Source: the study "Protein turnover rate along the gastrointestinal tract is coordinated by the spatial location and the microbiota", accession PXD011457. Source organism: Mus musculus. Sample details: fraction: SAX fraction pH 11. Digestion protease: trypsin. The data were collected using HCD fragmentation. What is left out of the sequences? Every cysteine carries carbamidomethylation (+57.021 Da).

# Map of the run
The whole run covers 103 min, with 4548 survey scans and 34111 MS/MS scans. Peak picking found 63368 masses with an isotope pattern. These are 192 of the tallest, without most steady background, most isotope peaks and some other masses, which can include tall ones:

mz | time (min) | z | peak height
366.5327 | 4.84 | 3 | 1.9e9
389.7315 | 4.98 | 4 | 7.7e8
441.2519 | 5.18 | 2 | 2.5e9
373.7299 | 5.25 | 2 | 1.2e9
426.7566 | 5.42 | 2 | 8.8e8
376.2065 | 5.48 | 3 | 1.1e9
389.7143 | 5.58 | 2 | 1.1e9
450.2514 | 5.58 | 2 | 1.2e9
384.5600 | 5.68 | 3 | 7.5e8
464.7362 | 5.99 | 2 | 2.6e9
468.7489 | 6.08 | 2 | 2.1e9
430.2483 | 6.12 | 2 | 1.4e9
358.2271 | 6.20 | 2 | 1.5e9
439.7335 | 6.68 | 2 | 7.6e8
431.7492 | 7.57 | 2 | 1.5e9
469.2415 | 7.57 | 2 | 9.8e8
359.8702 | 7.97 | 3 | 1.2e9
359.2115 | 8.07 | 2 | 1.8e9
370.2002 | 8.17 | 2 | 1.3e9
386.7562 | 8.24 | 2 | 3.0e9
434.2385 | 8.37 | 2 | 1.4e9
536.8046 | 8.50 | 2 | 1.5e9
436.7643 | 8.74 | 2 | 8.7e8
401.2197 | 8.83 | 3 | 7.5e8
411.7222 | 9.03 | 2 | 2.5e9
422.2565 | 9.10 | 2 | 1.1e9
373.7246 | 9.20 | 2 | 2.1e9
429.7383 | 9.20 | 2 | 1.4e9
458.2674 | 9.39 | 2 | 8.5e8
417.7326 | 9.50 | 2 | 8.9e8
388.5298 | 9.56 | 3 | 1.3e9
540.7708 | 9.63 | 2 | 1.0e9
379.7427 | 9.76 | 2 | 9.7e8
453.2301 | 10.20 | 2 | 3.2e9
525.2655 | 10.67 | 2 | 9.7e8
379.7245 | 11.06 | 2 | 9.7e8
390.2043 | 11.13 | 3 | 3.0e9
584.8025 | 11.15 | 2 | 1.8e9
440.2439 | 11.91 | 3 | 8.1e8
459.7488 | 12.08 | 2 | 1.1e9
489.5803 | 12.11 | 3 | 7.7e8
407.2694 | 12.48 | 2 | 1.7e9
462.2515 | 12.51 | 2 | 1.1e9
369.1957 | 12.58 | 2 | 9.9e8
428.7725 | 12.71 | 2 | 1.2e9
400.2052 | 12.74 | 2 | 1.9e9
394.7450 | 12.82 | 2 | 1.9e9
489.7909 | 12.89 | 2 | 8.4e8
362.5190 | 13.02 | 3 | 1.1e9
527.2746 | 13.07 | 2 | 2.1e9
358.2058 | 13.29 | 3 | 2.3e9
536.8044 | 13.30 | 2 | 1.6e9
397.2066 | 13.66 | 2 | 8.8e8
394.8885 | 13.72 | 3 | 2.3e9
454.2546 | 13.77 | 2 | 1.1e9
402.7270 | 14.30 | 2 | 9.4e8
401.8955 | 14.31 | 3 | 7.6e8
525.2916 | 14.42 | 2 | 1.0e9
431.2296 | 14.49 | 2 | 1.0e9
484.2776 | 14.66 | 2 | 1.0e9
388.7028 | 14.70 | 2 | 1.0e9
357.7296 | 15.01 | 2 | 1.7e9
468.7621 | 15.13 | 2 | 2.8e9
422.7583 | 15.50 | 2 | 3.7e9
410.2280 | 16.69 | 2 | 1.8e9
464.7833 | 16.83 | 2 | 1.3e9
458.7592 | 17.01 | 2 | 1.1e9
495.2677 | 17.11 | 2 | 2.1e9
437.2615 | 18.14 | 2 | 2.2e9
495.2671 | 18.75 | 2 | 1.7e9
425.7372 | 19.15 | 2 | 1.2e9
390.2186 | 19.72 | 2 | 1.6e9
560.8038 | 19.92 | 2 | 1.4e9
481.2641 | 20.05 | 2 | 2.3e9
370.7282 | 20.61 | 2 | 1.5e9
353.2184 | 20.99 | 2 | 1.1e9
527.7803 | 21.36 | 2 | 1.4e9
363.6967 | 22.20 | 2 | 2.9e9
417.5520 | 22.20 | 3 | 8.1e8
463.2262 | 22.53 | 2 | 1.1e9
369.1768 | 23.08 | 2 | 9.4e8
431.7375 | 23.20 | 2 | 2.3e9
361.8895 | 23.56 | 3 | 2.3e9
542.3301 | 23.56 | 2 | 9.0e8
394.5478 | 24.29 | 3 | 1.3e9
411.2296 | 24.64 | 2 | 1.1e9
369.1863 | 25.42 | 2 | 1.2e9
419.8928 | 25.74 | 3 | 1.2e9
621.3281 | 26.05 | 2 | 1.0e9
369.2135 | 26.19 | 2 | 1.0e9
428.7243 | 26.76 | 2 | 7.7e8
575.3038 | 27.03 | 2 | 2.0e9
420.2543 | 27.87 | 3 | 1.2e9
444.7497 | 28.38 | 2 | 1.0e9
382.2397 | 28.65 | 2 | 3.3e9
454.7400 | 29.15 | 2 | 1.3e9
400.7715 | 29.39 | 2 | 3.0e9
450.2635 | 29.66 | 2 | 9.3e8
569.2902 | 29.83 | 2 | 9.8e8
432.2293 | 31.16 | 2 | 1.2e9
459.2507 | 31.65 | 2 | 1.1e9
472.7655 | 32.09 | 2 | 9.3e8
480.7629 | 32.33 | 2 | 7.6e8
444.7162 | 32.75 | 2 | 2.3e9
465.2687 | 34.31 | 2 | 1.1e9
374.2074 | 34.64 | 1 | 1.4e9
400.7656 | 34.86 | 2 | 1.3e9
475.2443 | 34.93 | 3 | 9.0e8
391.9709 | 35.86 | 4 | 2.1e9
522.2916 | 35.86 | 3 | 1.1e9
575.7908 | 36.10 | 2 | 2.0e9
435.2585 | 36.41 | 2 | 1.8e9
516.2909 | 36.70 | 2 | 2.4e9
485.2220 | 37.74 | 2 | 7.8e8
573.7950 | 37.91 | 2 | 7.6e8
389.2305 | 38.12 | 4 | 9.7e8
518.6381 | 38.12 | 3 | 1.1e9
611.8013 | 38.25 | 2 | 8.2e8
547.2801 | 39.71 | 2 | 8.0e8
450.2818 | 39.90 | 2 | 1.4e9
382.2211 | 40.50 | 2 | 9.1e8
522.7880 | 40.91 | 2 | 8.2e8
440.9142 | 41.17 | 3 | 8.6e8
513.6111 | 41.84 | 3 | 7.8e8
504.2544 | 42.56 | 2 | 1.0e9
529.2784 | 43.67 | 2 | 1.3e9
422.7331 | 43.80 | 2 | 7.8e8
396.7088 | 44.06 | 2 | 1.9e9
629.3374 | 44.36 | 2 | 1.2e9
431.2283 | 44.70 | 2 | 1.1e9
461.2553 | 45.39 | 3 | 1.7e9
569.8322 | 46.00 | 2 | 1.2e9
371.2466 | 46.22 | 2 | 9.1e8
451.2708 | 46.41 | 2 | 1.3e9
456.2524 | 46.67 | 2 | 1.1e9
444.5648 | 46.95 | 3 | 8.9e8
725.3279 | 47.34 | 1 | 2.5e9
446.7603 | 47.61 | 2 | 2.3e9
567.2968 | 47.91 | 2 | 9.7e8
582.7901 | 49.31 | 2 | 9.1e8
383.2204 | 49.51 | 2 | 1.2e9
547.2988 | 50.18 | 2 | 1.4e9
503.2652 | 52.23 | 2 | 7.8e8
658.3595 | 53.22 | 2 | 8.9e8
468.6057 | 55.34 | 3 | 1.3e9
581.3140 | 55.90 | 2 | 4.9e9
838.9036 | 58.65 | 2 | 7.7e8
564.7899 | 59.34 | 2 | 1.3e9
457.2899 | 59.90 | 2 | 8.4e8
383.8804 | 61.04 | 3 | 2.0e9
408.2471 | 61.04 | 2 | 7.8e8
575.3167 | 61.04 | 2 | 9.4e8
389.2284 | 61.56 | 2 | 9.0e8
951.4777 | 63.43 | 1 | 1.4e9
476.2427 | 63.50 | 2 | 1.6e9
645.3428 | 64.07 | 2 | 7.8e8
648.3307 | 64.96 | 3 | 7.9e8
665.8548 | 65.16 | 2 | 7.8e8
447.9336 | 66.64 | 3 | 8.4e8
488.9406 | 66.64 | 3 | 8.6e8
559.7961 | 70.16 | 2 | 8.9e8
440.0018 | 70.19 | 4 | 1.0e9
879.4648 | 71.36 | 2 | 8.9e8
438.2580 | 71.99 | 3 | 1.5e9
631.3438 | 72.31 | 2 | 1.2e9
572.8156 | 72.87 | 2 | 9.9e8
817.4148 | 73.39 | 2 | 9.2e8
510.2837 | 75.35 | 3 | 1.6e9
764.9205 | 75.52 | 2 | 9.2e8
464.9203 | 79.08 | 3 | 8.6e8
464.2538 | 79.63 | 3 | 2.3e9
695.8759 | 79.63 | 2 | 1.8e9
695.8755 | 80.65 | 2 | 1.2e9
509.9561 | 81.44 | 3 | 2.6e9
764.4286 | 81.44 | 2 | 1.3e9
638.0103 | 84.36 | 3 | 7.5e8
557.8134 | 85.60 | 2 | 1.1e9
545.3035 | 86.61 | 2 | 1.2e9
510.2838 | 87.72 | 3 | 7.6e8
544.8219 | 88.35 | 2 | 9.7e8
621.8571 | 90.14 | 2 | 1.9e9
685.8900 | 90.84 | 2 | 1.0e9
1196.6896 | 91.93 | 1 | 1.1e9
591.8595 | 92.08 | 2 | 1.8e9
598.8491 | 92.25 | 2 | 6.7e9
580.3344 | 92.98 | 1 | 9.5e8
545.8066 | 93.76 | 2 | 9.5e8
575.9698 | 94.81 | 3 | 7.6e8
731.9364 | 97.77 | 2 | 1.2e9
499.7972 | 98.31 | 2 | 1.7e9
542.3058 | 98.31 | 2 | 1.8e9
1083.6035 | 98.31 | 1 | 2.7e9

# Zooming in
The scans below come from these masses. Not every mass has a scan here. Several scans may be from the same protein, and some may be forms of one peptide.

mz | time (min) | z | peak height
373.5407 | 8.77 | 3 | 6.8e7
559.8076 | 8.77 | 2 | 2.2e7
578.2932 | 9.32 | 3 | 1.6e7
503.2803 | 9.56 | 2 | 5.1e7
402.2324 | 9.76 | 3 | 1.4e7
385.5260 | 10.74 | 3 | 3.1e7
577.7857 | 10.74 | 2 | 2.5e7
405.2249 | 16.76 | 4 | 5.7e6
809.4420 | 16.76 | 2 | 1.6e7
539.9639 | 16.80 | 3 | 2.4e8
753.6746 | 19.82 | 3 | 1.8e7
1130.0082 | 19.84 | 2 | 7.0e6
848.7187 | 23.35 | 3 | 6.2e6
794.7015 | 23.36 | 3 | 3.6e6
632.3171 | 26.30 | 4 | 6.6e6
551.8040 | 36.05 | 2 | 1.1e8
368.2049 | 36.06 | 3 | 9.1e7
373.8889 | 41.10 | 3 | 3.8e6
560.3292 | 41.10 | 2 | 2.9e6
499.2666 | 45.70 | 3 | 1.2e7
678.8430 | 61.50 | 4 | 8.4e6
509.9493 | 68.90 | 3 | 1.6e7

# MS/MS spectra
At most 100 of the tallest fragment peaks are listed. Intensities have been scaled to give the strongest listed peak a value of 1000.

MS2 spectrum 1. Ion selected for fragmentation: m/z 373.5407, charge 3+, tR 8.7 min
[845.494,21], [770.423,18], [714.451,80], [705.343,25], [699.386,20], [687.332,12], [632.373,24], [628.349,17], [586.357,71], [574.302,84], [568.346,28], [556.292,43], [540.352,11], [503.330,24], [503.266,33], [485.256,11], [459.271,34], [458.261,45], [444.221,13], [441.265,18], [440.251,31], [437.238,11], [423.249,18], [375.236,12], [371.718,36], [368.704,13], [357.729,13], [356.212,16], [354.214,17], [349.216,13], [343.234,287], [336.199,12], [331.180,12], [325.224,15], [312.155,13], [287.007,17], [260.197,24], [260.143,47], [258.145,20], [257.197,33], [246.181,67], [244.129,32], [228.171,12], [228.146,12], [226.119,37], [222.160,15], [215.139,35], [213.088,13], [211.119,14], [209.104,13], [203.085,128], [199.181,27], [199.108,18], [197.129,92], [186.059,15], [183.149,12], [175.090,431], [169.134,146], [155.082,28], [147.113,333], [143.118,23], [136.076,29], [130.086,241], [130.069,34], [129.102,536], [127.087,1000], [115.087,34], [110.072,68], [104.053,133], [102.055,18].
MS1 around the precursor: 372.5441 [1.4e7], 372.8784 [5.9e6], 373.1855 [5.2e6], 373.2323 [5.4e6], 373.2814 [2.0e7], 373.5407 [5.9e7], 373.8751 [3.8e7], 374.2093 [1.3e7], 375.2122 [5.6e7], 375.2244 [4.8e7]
Candidates, best first:
1. AMAMKKDPVK	very strong
Protein: Heterogeneous nuclear ribonucleoprotein A/B (Hnrnpab, Q99020)
Matched peaks: Imm-M 104.053, y(1)-H2O 129.102, y(1)-NH3 130.086, y(1) 147.113, a(2) 175.090, b(2) 203.085, y(2)-H2O 228.171, y(2) 246.181, int(DPV) 312.155, y(3)-H2O 325.224, b(6)²⁺ 331.180, y(3) 343.234, y(6)-NH3²⁺ 349.216, y(6)²⁺ 357.729, y(7)²⁺ 423.249, y(4)-H2O 440.251, y(4) 458.261, int(MKKD) 503.266, y(5)-H2O 568.346, y(5) 586.357, y(6) 714.451, y(7) 845.494

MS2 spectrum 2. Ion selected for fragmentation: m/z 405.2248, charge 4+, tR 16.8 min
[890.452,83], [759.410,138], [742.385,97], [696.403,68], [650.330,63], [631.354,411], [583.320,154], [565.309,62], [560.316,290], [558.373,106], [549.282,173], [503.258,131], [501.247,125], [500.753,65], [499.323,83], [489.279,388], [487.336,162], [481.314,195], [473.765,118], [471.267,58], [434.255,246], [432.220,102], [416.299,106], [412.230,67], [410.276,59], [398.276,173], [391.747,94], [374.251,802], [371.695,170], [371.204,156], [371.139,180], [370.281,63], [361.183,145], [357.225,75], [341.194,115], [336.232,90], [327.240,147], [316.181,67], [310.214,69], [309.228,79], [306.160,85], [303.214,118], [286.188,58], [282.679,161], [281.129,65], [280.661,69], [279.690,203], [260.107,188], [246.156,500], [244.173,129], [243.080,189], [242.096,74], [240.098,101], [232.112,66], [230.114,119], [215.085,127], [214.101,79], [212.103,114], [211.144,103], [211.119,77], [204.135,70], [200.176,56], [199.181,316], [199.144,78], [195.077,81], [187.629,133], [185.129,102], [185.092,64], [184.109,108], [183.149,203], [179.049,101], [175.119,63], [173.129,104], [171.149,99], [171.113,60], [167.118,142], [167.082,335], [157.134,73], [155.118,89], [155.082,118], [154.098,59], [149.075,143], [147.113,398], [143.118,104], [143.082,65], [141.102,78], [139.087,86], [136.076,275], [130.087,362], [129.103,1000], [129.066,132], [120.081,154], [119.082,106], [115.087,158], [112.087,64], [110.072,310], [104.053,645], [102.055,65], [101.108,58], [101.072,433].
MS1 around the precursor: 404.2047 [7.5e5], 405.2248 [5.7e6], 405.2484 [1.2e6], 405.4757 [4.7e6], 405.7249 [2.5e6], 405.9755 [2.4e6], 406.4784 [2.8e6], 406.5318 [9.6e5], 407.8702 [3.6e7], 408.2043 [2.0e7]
Candidates, best first:
1. KVVATTQMQAADARK	very strong
Protein: Aminopeptidase N (Anpep, P97449)
Matched peaks: Imm-Q 101.072, a(1) 101.108, Imm-M 104.053, Imm-R-NH3 112.087, y(1)-H2O 129.103, y(1)-NH3 130.087, y(1) 147.113, b(3)-H2O²⁺ 155.118, y(3)²⁺ 187.629, a(2) 200.176, b(2)-NH3 211.144, y(5)²⁺ 280.661, y(2)-NH3 286.188, y(2) 303.214, b(3)-H2O 309.228, b(3)-NH3 310.214, y(6)²⁺ 316.181, b(3) 327.240, y(3)-NH3 357.225, a(4) 370.281, y(7)-H2O²⁺ 371.204, y(7)-NH3²⁺ 371.695, y(3) 374.251, b(4) 398.276, y(4)-H2O 471.267, b(5)-H2O 481.314, y(4) 489.279, b(5) 499.323, y(9)-H2O²⁺ 500.753, y(9)-NH3²⁺ 501.247, y(5) 560.316, b(11)²⁺ 565.309, y(6) 631.354, y(7)-NH3 742.385, y(7) 759.410, y(8) 890.452

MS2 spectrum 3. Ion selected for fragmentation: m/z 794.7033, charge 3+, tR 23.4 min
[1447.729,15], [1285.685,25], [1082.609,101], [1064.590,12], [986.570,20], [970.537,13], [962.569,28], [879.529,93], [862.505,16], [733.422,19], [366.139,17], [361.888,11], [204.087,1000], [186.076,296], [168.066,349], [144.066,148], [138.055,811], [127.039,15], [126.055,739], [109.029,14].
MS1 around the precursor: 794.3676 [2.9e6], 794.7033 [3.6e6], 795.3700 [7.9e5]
Candidates, best first: no peptide assigned

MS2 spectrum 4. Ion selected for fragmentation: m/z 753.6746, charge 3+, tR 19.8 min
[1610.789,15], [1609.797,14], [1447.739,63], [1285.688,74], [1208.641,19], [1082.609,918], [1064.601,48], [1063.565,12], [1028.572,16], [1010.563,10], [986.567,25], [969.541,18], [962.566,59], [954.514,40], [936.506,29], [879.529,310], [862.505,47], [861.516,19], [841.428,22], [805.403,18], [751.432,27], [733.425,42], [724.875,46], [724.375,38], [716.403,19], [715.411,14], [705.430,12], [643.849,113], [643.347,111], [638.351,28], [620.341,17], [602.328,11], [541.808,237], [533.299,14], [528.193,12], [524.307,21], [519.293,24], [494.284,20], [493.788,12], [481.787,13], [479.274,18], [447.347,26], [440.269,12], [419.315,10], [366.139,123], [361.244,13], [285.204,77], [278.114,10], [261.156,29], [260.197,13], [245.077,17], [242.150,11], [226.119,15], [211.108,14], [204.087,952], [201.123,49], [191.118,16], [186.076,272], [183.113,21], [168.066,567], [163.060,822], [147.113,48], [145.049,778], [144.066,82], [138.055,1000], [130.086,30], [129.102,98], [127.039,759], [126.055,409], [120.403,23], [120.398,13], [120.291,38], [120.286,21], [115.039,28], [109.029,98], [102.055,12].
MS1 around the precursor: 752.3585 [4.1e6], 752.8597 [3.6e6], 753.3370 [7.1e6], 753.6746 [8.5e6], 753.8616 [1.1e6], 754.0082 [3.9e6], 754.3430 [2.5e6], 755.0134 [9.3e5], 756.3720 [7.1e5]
Candidates, best first:
1. KLN(HexNAc2Hex6)YTLK as its M+1 isotope	strong
Protein: Aminopeptidase N (Anpep, P97449)
Matched peaks: y(1)-H2O 129.102, y(1)-NH3 130.086, ox HexNAc fragment 138.055, ox HexNAc fragment 144.066, y(1) 147.113, ox HexNAc-2H2O 168.066, ox HexNAc-H2O 186.076, ox HexNAc 204.087, y(2) 260.197, int(NY) 278.114, y(3) 361.244, ox HexHexNAc 366.139, Y0²⁺ 440.269, b(4) 519.293, y(4) 524.307, ox Hex2HexNAc 528.193, Y1²⁺ 541.808, b(5)-H2O 602.328, b(5) 620.341, y(5) 638.351, Y2²⁺ 643.347, Y2²⁺ iso1 643.849, a(6) 705.430, b(6)-H2O 715.411, b(6)-NH3 716.403, Y3²⁺ 724.375, Y3²⁺ iso1 724.875, b(6) 733.425, y(6) 751.432, Y4²⁺ 805.403, Y0 879.529, Y1 1082.609, Y2 1285.688, Y3 1447.739, Y4 1609.797, Y4 iso1 1610.789

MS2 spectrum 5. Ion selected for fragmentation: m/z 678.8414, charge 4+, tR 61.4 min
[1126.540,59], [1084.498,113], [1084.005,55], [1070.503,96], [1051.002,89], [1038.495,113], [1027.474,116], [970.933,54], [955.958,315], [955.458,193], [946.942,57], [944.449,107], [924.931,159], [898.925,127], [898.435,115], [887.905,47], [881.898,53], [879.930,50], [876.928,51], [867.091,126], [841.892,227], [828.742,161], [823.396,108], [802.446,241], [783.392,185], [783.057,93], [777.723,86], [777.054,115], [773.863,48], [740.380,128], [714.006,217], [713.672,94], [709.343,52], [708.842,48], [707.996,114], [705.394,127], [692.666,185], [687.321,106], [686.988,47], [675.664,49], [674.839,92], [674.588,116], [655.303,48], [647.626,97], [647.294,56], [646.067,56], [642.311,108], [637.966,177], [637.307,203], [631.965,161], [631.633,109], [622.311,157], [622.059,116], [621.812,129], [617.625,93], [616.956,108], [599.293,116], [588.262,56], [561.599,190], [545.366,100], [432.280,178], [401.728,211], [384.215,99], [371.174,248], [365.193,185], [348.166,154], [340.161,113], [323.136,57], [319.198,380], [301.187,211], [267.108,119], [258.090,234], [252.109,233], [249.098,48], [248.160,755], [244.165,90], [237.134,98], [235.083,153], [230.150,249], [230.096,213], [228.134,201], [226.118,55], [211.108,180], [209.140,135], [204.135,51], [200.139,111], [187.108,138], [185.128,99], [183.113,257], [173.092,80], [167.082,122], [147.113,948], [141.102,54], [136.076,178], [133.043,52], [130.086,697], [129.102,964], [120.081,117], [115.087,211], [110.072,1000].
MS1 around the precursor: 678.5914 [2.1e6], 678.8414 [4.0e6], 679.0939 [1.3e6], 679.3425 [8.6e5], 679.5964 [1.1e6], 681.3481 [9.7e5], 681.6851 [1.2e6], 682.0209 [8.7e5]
Candidates, best first:
1. INHEGEVNRARYMPQNPCIIATK as its M+1 isotope	weak
2. INHEGEVN(deam)RARYMPQNPCIIATK	very weak
3. INHEGEVNRARYMPQN(deam)PCIIATK	very weak
Protein: Histone-binding protein RBBP4 (Rbbp4, Q60972)
Matched peaks (top candidate): Imm-H 110.072, y(1)-H2O 129.102, y(1)-NH3 130.086, Imm-C(cam) 133.043, Imm-Y 136.076, y(1) 147.113, int(AT) 173.092, int(IA) 185.128, a(2) 200.139, b(2)-NH3 211.108, int(PQ) 226.118, b(2) 228.134, int(PC-CO) 230.096, y(2)-H2O 230.150, y(2) 248.160, int(HE-H2O) 249.098, int(NH) 252.109, int(PC) 258.090, int(HE) 267.108, y(3)-H2O 301.187, y(3) 319.198, int(PQN) 340.161, b(3)-NH3 348.166, b(3) 365.193, int(PCI) 371.174, y(7)²⁺ 401.728, y(4) 432.280, y(5) 545.366, b(15)³⁺ 599.293, y(21)⁴⁺ 621.812, y(21)⁴⁺ iso1 622.059, y(21)⁴⁺ iso2 622.311, b(16)³⁺ 637.307, y(6) 705.394, y(20)³⁺ 783.057, y(20)³⁺ iso1 783.392, y(7) 802.446, y(21)³⁺ 828.742, b(15)²⁺ 898.435, b(16)-NH3²⁺ 946.942, b(16)²⁺ 955.458, b(16)²⁺ iso1 955.958, b(18)²⁺ 1084.005, b(18)²⁺ iso1 1084.498

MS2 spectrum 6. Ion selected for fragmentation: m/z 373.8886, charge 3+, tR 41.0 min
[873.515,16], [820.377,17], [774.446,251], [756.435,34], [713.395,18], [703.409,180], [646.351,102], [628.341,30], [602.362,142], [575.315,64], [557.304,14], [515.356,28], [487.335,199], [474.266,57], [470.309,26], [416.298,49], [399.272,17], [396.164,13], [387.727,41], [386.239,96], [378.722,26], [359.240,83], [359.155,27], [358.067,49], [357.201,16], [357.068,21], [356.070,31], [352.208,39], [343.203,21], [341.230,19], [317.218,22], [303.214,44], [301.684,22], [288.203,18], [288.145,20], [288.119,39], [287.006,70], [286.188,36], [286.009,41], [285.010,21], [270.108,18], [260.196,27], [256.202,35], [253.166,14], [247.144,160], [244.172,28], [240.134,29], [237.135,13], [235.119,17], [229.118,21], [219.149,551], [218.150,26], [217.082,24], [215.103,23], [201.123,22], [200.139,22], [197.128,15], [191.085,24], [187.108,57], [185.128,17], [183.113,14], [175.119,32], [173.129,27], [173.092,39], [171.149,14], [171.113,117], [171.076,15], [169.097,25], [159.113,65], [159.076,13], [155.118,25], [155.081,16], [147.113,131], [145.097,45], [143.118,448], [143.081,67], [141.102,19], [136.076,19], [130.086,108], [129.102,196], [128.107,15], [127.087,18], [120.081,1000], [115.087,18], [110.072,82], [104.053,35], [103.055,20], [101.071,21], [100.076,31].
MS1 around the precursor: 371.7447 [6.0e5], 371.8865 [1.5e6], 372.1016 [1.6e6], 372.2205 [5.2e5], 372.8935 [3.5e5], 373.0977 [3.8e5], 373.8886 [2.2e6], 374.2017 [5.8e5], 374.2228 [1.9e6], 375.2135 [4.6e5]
Candidates, best first:
1. VFVATDAIRK	very strong
Protein: GDP-fucose protein O-fucosyltransferase 2 (Pofut2, Q8VHI3)
Matched peaks: Imm-F 120.081, y(1)-H2O 129.102, y(1)-NH3 130.086, int(VA-CO) 143.118, int(AT-CO) 145.097, y(1) 147.113, int(AT-H2O) 155.081, int(VA) 171.113, int(AT) 173.092, int(AI) 185.128, y(3)-NH3²⁺ 200.139, int(TD) 217.082, a(2) 219.149, y(4)²⁺ 244.172, b(2) 247.144, int(ATD-H2O) 270.108, y(2)-NH3 286.188, int(ATD) 288.119, y(5)²⁺ 301.684, y(2) 303.214, int(AIR) 341.230, y(6)-H2O²⁺ 343.203, y(6)²⁺ 352.208, int(ATDA) 359.155, y(7)-H2O²⁺ 378.722, y(7)²⁺ 387.727, y(3)-NH3 399.272, y(3) 416.298, y(4)-NH3 470.309, y(4) 487.335, y(5) 602.362, y(6) 703.409, y(7)-H2O 756.435, y(7) 774.446, y(8) 873.515

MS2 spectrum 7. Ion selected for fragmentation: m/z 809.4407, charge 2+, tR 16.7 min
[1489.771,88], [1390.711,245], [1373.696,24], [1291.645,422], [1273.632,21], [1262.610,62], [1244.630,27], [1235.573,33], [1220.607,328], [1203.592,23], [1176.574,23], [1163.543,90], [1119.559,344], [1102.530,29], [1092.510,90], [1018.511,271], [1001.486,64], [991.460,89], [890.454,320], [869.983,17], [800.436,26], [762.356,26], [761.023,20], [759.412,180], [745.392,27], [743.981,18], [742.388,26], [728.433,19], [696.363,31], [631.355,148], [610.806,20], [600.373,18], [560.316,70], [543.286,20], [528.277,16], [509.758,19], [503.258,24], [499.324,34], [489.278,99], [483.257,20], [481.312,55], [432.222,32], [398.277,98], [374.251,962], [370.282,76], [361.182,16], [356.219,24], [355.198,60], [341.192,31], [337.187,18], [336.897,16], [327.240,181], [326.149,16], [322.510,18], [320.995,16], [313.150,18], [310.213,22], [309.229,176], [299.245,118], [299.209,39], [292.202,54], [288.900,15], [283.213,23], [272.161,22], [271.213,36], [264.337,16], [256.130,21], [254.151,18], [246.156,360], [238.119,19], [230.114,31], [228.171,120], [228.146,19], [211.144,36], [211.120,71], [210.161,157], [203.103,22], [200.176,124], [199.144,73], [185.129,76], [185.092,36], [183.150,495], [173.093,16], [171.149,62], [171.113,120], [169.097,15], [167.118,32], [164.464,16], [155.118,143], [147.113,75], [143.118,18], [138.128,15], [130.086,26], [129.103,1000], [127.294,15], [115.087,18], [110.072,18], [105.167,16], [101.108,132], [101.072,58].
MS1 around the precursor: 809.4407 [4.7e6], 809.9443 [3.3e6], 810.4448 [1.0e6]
The same neutral mass as scan 2, in a different charge state and at about the same time. Recurring here: scan 2's b(5), y(1), y(3), y(4), y(5), y(6), y(7) and y(8).
Candidates, best first:
1. KVVATTQMQAADARK	very strong
Protein: Aminopeptidase N (Anpep, P97449)
Matched peaks: Imm-Q 101.072, a(1) 101.108, y(1)-H2O 129.103, y(1)-NH3 130.086, int(VA-CO) 143.118, y(1) 147.113, int(VA) 171.113, int(VV-CO) 171.149, int(AT) 173.093, int(TT-H2O) 185.092, int(VV) 199.144, a(2) 200.176, int(TT) 203.103, b(2)-H2O 210.161, b(2)-NH3 211.144, int(AR) 228.146, b(2) 228.171, int(TQ) 230.114, int(VAT-H2O) 254.151, int(VAT) 272.161, a(3) 299.245, b(3)-H2O 309.229, b(3)-NH3 310.213, b(3) 327.240, a(4) 370.282, y(3) 374.251, b(4) 398.277, b(5)-H2O 481.312, y(4) 489.278, b(5) 499.324, y(9)²⁺ 509.758, y(5)-NH3 543.286, y(5) 560.316, b(6) 600.373, y(11)²⁺ 610.806, y(6) 631.355, b(7) 728.433, y(7)-NH3 742.388, y(14)²⁺ 745.392, y(7) 759.412, parent-H2O²⁺ 800.436, y(8) 890.454, y(9)-NH3 1001.486, y(9) 1018.511, y(10)-NH3 1102.530, y(10) 1119.559, y(11) 1220.607, b(12) 1244.630, y(12)-H2O 1273.632, y(12) 1291.645, y(13)-NH3 1373.696, y(13) 1390.711, y(14) 1489.771

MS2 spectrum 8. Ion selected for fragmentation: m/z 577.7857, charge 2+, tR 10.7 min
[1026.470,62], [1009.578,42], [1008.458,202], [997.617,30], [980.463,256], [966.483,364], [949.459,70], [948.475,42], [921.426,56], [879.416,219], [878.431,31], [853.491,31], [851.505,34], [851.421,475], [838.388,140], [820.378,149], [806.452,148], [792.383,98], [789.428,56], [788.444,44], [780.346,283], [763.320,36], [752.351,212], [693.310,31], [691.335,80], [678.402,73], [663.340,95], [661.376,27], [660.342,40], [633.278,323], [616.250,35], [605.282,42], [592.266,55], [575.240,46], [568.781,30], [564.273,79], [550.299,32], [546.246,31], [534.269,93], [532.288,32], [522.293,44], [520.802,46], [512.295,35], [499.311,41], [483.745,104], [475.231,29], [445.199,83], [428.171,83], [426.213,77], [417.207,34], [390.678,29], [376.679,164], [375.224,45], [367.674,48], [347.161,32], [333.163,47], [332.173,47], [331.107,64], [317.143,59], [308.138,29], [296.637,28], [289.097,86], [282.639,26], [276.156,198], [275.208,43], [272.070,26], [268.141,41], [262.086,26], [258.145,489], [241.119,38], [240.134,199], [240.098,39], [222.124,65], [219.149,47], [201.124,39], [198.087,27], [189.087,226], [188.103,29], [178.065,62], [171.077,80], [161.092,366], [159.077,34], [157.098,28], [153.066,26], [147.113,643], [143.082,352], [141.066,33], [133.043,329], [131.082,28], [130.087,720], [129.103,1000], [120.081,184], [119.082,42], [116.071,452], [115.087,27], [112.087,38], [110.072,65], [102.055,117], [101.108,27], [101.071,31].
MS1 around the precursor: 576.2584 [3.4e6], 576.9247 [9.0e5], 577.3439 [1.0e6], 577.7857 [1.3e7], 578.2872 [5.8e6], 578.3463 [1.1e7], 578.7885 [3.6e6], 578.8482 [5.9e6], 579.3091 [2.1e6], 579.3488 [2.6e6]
Candidates, best first:
1. STCQRFVEK	very strong
Protein: Small ribosomal subunit protein mS23 (Mrps23, Q8VE22)
Matched peaks: Imm-Q 101.071, Imm-K 101.108, Imm-E 102.055, Imm-R-NH3 112.087, Imm-F 120.081, y(1)-H2O 129.103, y(1)-NH3 130.087, Imm-C(cam) 133.043, y(1) 147.113, a(2) 161.092, b(2)-H2O 171.077, b(2) 189.087, y(2)-H2O 258.145, int(TC) 262.086, y(2) 276.156, int(CQ) 289.097, b(5)-H2O²⁺ 308.138, b(5)²⁺ 317.143, b(3)-H2O 331.107, y(3) 375.224, b(6)²⁺ 390.678, int(CQR) 445.199, y(7)-NH3²⁺ 475.231, y(7)²⁺ 483.745, y(4) 522.293, int(RFVE) 532.288, y(8)²⁺ 534.269, int(TCQR) 546.246, parent-H2O²⁺ 568.781, int(CQRF) 592.266, a(5) 605.282, b(5)-NH3 616.250, b(5) 633.278, a(6) 752.351, b(6)-NH3 763.320, b(6) 780.346, y(6)-H2O 788.444, y(6)-NH3 789.428, y(6) 806.452, a(7) 851.421, b(7) 879.416, y(7)-H2O 948.475, y(7)-NH3 949.459, y(7) 966.483, a(8) 980.463, b(8) 1008.458

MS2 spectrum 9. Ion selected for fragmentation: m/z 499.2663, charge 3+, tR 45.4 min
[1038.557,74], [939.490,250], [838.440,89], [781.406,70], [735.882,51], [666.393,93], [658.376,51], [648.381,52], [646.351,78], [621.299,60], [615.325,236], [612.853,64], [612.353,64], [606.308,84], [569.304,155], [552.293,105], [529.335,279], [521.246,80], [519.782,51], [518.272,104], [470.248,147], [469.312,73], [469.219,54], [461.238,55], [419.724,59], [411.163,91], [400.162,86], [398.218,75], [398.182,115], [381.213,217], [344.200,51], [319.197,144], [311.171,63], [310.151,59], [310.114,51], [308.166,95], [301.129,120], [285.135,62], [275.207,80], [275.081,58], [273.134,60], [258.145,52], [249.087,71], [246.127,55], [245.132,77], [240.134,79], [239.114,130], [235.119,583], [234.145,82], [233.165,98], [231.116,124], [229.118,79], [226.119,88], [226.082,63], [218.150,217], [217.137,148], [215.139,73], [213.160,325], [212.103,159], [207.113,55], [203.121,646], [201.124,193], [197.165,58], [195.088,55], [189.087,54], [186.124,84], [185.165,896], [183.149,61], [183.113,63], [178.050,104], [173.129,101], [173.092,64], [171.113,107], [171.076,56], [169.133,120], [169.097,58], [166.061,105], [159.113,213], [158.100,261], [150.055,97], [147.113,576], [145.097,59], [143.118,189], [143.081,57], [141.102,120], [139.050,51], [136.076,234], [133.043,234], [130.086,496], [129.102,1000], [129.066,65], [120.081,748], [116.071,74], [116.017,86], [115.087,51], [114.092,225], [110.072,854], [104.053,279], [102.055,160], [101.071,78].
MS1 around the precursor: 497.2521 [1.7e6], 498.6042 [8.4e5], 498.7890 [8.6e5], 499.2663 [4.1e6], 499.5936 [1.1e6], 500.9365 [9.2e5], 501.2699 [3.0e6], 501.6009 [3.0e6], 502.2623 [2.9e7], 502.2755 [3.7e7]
Candidates, best first: unidentified

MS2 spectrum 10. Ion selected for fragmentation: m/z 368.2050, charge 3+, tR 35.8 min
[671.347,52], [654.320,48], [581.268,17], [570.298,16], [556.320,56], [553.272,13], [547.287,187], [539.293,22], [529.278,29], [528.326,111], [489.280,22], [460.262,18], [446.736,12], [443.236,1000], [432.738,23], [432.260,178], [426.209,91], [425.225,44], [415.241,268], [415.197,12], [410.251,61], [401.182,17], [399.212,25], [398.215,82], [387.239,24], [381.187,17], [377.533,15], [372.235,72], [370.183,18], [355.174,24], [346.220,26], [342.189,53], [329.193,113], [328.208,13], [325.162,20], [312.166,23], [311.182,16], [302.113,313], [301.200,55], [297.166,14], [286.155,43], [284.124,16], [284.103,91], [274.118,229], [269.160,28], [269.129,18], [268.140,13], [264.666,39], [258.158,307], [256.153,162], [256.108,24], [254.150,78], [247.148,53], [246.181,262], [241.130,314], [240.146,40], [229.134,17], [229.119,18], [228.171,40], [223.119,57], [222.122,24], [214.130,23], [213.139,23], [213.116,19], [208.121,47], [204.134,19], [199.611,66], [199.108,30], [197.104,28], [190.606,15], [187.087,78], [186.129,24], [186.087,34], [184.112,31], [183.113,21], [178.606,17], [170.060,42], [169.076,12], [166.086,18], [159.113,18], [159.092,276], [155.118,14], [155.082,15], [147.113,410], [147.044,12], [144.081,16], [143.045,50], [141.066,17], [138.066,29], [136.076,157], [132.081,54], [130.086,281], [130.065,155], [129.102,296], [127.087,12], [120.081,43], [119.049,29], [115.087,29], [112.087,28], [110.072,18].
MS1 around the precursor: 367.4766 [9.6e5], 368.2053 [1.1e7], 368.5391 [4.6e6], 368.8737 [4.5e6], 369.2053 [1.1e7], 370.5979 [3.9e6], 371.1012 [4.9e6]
Candidates, best first:
1. TRANIDWVK	very strong
Protein: Aminopeptidase N (Anpep, P97449)
Matched peaks: Imm-R-NH3 112.087, y(1)-H2O 129.102, y(1)-NH3 130.086, y(1) 147.113, Imm-W 159.092, int(AN) 186.087, y(3)-NH3²⁺ 208.121, b(4)-H2O²⁺ 213.116, b(4)²⁺ 222.122, y(2)-H2O 228.171, int(ID) 229.119, b(2)-H2O 240.146, b(2)-NH3 241.130, y(2) 246.181, b(2) 258.158, int(DW-CO) 274.118, int(WV) 286.155, a(3) 301.200, int(DW) 302.113, b(3)-H2O 311.182, b(3)-NH3 312.166, b(3) 329.193, int(RAN) 342.189, int(DWV) 401.182, int(IDW) 415.197, a(4) 415.241, b(4)-H2O 425.225, b(4)-NH3 426.209, y(3) 432.260, b(4) 443.236, a(5) 528.326, y(4)-H2O 529.278, b(5)-NH3 539.293, y(4) 547.287, b(5) 556.320, b(6)-NH3 654.320, b(6) 671.347

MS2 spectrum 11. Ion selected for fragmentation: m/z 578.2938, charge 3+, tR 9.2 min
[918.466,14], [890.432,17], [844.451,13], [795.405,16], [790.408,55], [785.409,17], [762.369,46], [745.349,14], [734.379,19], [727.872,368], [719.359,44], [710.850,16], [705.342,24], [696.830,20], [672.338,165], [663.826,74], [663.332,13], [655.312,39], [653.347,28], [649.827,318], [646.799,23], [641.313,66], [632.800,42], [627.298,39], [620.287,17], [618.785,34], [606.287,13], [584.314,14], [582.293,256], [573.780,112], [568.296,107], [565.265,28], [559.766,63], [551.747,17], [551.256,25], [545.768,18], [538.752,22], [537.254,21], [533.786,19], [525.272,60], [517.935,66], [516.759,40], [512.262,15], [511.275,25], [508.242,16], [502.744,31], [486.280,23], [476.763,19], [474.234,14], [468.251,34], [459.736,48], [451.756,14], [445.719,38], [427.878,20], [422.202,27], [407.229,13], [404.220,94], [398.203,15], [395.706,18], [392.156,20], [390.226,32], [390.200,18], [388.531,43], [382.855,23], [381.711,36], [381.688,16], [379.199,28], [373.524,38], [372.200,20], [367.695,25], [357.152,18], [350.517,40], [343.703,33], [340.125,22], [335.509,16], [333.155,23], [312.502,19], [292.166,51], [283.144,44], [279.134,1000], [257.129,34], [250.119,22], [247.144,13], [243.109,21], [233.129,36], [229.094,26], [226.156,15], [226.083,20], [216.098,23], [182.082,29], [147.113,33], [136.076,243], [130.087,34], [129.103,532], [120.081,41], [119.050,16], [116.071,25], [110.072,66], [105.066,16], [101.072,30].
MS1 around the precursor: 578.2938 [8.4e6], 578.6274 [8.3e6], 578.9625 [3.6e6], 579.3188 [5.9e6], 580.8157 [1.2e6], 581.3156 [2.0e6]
Candidates, best first:
1. SQRR(me2)GGHQNNYKPY	moderate
2. SQR(me2)RGGHQNNYKPY	very weak
The fragments leave the site open.
Protein: Heterogeneous nuclear ribonucleoprotein A/B (Hnrnpab, Q99020), if the peptide is right
Matched peaks (top candidate): Imm-Q 101.072, Imm-H 110.072, Imm-Y 136.076, y(1) 182.082, b(2) 216.098, int(KP) 226.156, int(NN) 229.094, int(QN) 243.109, y(2) 279.134, int(YK) 292.166, int(QNN) 357.152, b(3) 372.200, y(3)-NH3 390.200, int(NNY) 392.156, b(7)-NH3²⁺ 395.706, b(7)²⁺ 404.220, y(3) 407.229, b(8)-NH3²⁺ 459.736, b(8)²⁺ 468.251, b(9)-NH3²⁺ 516.759, b(9)²⁺ 525.272, b(10)-NH3²⁺ 573.780, b(10)²⁺ 582.293, b(6)-NH3 653.347, b(11)-NH3²⁺ 655.312, b(11)²⁺ 663.826, b(12)-NH3²⁺ 719.359, b(12)²⁺ 727.872, b(7)-NH3 790.408, b(8)-NH3 918.466

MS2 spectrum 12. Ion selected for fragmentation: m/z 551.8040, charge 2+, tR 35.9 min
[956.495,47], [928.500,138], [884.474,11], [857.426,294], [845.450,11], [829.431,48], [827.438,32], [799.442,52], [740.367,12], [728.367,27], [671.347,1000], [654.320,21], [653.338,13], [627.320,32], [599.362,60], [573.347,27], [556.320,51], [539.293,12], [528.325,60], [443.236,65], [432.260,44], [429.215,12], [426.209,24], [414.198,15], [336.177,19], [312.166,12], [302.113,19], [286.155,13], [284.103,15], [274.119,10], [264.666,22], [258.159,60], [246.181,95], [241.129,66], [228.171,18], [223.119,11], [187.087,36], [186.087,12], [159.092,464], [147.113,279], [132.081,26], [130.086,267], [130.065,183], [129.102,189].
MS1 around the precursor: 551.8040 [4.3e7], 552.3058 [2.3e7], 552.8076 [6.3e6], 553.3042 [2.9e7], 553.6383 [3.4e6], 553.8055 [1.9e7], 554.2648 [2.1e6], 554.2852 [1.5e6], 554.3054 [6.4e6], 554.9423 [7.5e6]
The same neutral mass as scan 10, in a different charge state and at about the same time. Shared peaks include scan 10's b(2), b(4), b(5), b(6), y(1), y(2) and y(3).
Candidates, best first:
1. TRANIDWVK	very strong
Protein: Aminopeptidase N (Anpep, P97449)
Matched peaks: y(1)-H2O 129.102, y(1)-NH3 130.086, y(1) 147.113, Imm-W 159.092, int(AN) 186.087, y(2)-H2O 228.171, b(2)-NH3 241.129, y(2) 246.181, b(2) 258.159, int(DW-CO) 274.119, int(WV) 286.155, int(DW) 302.113, b(3)-NH3 312.166, b(6)²⁺ 336.177, int(ANID) 414.198, b(4)-NH3 426.209, b(7)²⁺ 429.215, y(3) 432.260, b(4) 443.236, a(5) 528.325, b(5)-NH3 539.293, b(5) 556.320, b(6)-H2O 653.338, b(6)-NH3 654.320, b(6) 671.347, y(7)-H2O 827.438, a(7) 829.431, y(7) 845.450, b(7) 857.426, a(8) 928.500, b(8) 956.495

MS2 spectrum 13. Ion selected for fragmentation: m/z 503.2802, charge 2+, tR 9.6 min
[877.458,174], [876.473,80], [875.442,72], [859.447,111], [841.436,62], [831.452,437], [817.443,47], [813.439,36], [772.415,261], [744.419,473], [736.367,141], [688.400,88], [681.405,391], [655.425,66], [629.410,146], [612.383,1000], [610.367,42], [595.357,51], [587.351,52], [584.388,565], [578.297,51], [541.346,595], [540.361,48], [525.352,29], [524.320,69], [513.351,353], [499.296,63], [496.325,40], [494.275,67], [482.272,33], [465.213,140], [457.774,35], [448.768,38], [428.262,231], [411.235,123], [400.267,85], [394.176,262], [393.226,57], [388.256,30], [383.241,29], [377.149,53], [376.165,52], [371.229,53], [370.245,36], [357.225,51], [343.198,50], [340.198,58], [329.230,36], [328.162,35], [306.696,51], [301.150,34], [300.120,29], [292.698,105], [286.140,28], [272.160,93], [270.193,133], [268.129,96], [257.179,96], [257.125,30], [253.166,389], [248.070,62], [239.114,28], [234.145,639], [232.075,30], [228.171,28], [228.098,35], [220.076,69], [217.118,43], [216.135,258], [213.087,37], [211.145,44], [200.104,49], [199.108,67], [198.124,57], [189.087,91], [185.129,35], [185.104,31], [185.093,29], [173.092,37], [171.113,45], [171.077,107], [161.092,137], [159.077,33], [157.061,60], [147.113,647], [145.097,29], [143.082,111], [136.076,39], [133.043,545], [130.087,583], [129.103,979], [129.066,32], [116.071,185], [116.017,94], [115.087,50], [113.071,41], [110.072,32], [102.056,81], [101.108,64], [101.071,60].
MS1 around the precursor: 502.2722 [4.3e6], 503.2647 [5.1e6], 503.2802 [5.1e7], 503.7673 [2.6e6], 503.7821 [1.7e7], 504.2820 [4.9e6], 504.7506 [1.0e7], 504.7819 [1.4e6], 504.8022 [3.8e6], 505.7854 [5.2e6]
Candidates, best first:
1. LRSALACSK	very strong
Protein: Aminopeptidase N (Anpep, P97449)
Matched peaks: Imm-K 101.108, y(1)-H2O 129.103, y(1)-NH3 130.087, Imm-C(cam) 133.043, y(1) 147.113, int(SA) 159.077, int(AL) 185.129, y(2)-H2O 216.135, y(2)-NH3 217.118, int(CS-CO) 220.076, int(AC) 232.075, y(2) 234.145, int(CS) 248.070, b(2)-NH3 253.166, b(2) 270.193, int(SAL) 272.160, b(6)²⁺ 306.696, a(3) 329.230, b(3)-NH3 340.198, int(SALA) 343.198, b(3) 357.225, y(3)-H2O 376.165, y(3)-NH3 377.149, y(3) 394.176, a(4) 400.267, b(4)-NH3 411.235, b(4) 428.262, y(4) 465.213, parent-H2O²⁺ 494.275, a(5) 513.351, b(5)-NH3 524.320, b(5) 541.346, y(5) 578.297, a(6) 584.388, b(6)-NH3 595.357, b(6) 612.383, y(7) 736.367, a(7) 744.419, b(7) 772.415, a(8) 831.452, b(8)-H2O 841.436, b(8) 859.447, y(8)-NH3 875.442

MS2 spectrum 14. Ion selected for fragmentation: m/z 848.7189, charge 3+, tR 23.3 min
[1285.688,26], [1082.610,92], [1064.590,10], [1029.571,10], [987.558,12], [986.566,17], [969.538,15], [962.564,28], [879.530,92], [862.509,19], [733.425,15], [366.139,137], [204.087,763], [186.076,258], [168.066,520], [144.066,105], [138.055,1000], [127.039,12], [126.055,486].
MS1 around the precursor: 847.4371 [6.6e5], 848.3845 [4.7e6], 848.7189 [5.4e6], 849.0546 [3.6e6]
Candidates, best first: none found

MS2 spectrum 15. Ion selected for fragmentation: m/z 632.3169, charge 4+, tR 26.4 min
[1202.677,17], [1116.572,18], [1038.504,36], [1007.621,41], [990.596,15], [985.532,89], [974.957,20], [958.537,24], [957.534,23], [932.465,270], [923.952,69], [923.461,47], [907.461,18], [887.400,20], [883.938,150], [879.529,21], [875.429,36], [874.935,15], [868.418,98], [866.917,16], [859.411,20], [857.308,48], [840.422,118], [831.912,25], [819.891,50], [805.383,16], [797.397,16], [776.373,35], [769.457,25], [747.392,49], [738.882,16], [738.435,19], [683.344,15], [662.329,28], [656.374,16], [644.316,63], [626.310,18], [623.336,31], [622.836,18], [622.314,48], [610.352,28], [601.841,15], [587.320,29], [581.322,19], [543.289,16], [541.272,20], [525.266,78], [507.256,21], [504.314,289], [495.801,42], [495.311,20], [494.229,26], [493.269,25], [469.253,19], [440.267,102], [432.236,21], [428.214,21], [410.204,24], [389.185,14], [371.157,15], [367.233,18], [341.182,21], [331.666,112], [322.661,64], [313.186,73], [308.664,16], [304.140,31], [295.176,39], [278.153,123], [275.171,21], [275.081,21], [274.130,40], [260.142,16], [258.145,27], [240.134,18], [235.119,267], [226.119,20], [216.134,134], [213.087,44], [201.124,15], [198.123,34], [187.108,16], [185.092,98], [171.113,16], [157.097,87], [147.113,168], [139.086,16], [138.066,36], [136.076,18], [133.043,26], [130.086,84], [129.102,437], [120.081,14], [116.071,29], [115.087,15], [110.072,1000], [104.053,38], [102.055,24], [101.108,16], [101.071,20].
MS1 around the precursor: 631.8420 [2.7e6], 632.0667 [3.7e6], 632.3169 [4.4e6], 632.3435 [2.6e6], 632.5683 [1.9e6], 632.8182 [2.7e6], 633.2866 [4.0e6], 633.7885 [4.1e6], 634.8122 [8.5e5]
Candidates, best first:
1. HPSKPDPSGECNPDLRLRGHQK as its M+1 isotope	very strong
Protein: Histone-binding protein RBBP4 (Rbbp4, Q60972)
Matched peaks: Imm-Q 101.071, Imm-K 101.108, Imm-E 102.055, Imm-H 110.072, y(1)-H2O 129.102, y(1)-NH3 130.086, Imm-C(cam) 133.043, y(1) 147.113, int(PS-CO) 157.097, int(PS) 185.092, int(SK-H2O) 198.123, int(PD) 213.087, int(SK) 216.134, b(2) 235.119, y(2)-NH3 258.145, int(CN) 275.081, y(2) 275.171, int(PSK-H2O) 295.176, b(3)-H2O 304.140, int(PSK) 313.186, b(6)-H2O²⁺ 322.661, b(6)²⁺ 331.666, int(KPD) 341.182, int(PSGE) 371.157, int(SKPD) 428.214, b(4)-H2O 432.236, y(4) 469.253, y(8)-NH3²⁺ 495.801, y(8)²⁺ 504.314, int(PSKPD) 525.266, y(10)-NH3²⁺ 601.841, y(10)²⁺ 610.352, int(PSKPDP) 622.314, b(6)-H2O 644.316, b(6) 662.329, y(6) 738.435, y(12)-NH3²⁺ 738.882, y(12)²⁺ 747.392, y(14)-NH3²⁺ 831.912, y(14)²⁺ 840.422, y(15)-H2O²⁺ 874.935, y(15)-NH3²⁺ 875.429, y(15)²⁺ 883.938, y(16)-H2O²⁺ 923.461, y(16)-NH3²⁺ 923.952, y(16)²⁺ 932.465, y(8)-NH3 990.596, y(8) 1007.621, y(18)²⁺ 1038.504, y(10)-NH3 1202.677

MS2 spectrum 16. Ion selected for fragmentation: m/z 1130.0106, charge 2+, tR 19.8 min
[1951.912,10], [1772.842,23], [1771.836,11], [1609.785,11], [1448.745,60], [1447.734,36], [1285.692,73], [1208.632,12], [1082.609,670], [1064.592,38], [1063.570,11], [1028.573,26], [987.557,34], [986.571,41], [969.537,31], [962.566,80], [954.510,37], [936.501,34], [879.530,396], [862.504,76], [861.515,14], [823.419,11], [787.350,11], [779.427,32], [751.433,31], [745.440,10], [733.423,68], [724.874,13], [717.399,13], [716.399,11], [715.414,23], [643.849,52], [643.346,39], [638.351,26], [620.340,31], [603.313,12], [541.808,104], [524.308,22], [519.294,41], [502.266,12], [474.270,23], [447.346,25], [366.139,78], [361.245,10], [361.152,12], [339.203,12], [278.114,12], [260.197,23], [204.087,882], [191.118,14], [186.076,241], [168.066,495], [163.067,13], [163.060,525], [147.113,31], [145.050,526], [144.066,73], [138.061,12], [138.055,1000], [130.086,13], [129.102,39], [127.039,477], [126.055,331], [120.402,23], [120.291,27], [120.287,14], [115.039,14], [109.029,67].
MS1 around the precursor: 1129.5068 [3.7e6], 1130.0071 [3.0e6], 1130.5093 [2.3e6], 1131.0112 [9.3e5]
Candidates, best first:
1. KLN(HexNAc2Hex6)YTLK as its M+1 isotope	strong
Protein: Aminopeptidase N (Anpep, P97449)
Matched peaks: y(1)-H2O 129.102, y(1)-NH3 130.086, ox HexNAc fragment 138.055, ox HexNAc fragment 144.066, y(1) 147.113, ox HexNAc-2H2O 168.066, ox HexNAc-H2O 186.076, ox HexNAc 204.087, y(2) 260.197, int(NY) 278.114, b(3)-NH3 339.203, y(3) 361.245, ox HexHexNAc 366.139, b(4)-NH3 502.266, b(4) 519.294, y(4) 524.308, Y1²⁺ 541.808, b(5)-NH3 603.313, b(5) 620.340, y(5) 638.351, Y2²⁺ 643.346, Y2²⁺ iso1 643.849, b(6)-H2O 715.414, b(6)-NH3 716.399, b(6)-NH3 iso1 717.399, b(6) 733.423, y(6) 751.433, Y0 879.530, Y1 1082.609, Y2 1285.692, Y3 1447.734, Y3 iso1 1448.745, Y4 1609.785, Y5 1771.836, Y5 iso1 1772.842

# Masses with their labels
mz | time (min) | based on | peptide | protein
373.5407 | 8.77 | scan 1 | AMAMKKDPVK | Hnrnpab
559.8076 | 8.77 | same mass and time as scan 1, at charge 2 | AMAMKKDPVK | Hnrnpab
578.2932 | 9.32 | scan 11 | SQRR(me2)GGHQNNYKPY (uncertain) | Hnrnpab, if the peptide is right
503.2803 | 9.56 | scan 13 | LRSALACSK | Anpep
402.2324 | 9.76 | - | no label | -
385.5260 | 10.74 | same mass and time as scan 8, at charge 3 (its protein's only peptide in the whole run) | STCQRFVEK | Mrps23 (rests on one peptide)
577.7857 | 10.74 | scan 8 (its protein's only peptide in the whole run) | STCQRFVEK | Mrps23 (rests on one peptide)
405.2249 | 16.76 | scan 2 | KVVATTQMQAADARK | Anpep
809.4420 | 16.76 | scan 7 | KVVATTQMQAADARK | Anpep
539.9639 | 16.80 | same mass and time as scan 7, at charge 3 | KVVATTQMQAADARK | Anpep
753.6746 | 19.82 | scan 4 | KLN(HexNAc2Hex6)YTLK as its M+1 isotope | Anpep
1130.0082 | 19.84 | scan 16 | KLN(HexNAc2Hex6)YTLK as its M+1 isotope | Anpep
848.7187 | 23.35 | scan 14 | no label | -
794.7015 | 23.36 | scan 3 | no label | -
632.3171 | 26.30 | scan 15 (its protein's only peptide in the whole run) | HPSKPDPSGECNPDLRLRGHQK as its M+1 isotope | Rbbp4 (rests on one peptide)
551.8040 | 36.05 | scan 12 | TRANIDWVK | Anpep
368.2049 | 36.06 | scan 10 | TRANIDWVK | Anpep
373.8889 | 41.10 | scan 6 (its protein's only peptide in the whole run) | VFVATDAIRK | Pofut2 (rests on one peptide)
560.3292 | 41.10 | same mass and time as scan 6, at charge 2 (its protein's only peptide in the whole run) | VFVATDAIRK | Pofut2 (rests on one peptide)
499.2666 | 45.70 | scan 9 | no label | -
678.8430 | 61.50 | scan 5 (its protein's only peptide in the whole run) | INHEGEVNRARYMPQNPCIIATK as its M+1 isotope (modification uncertain) | Rbbp4 (rests on one peptide)
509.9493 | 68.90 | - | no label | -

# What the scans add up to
- Scans 2, 4, 7, 10, 12, 13 and 16: 4 peptides of Aminopeptidase N (Anpep, P97449). These scans cover residues 126-132, 205-219, 827-835 and 943-951 of its 966 residues.
- Scans 5 and 15: 2 peptides of Histone-binding protein RBBP4 (Rbbp4, Q60972). These scans cover residues 121-143 and 157-178 of its 425 residues.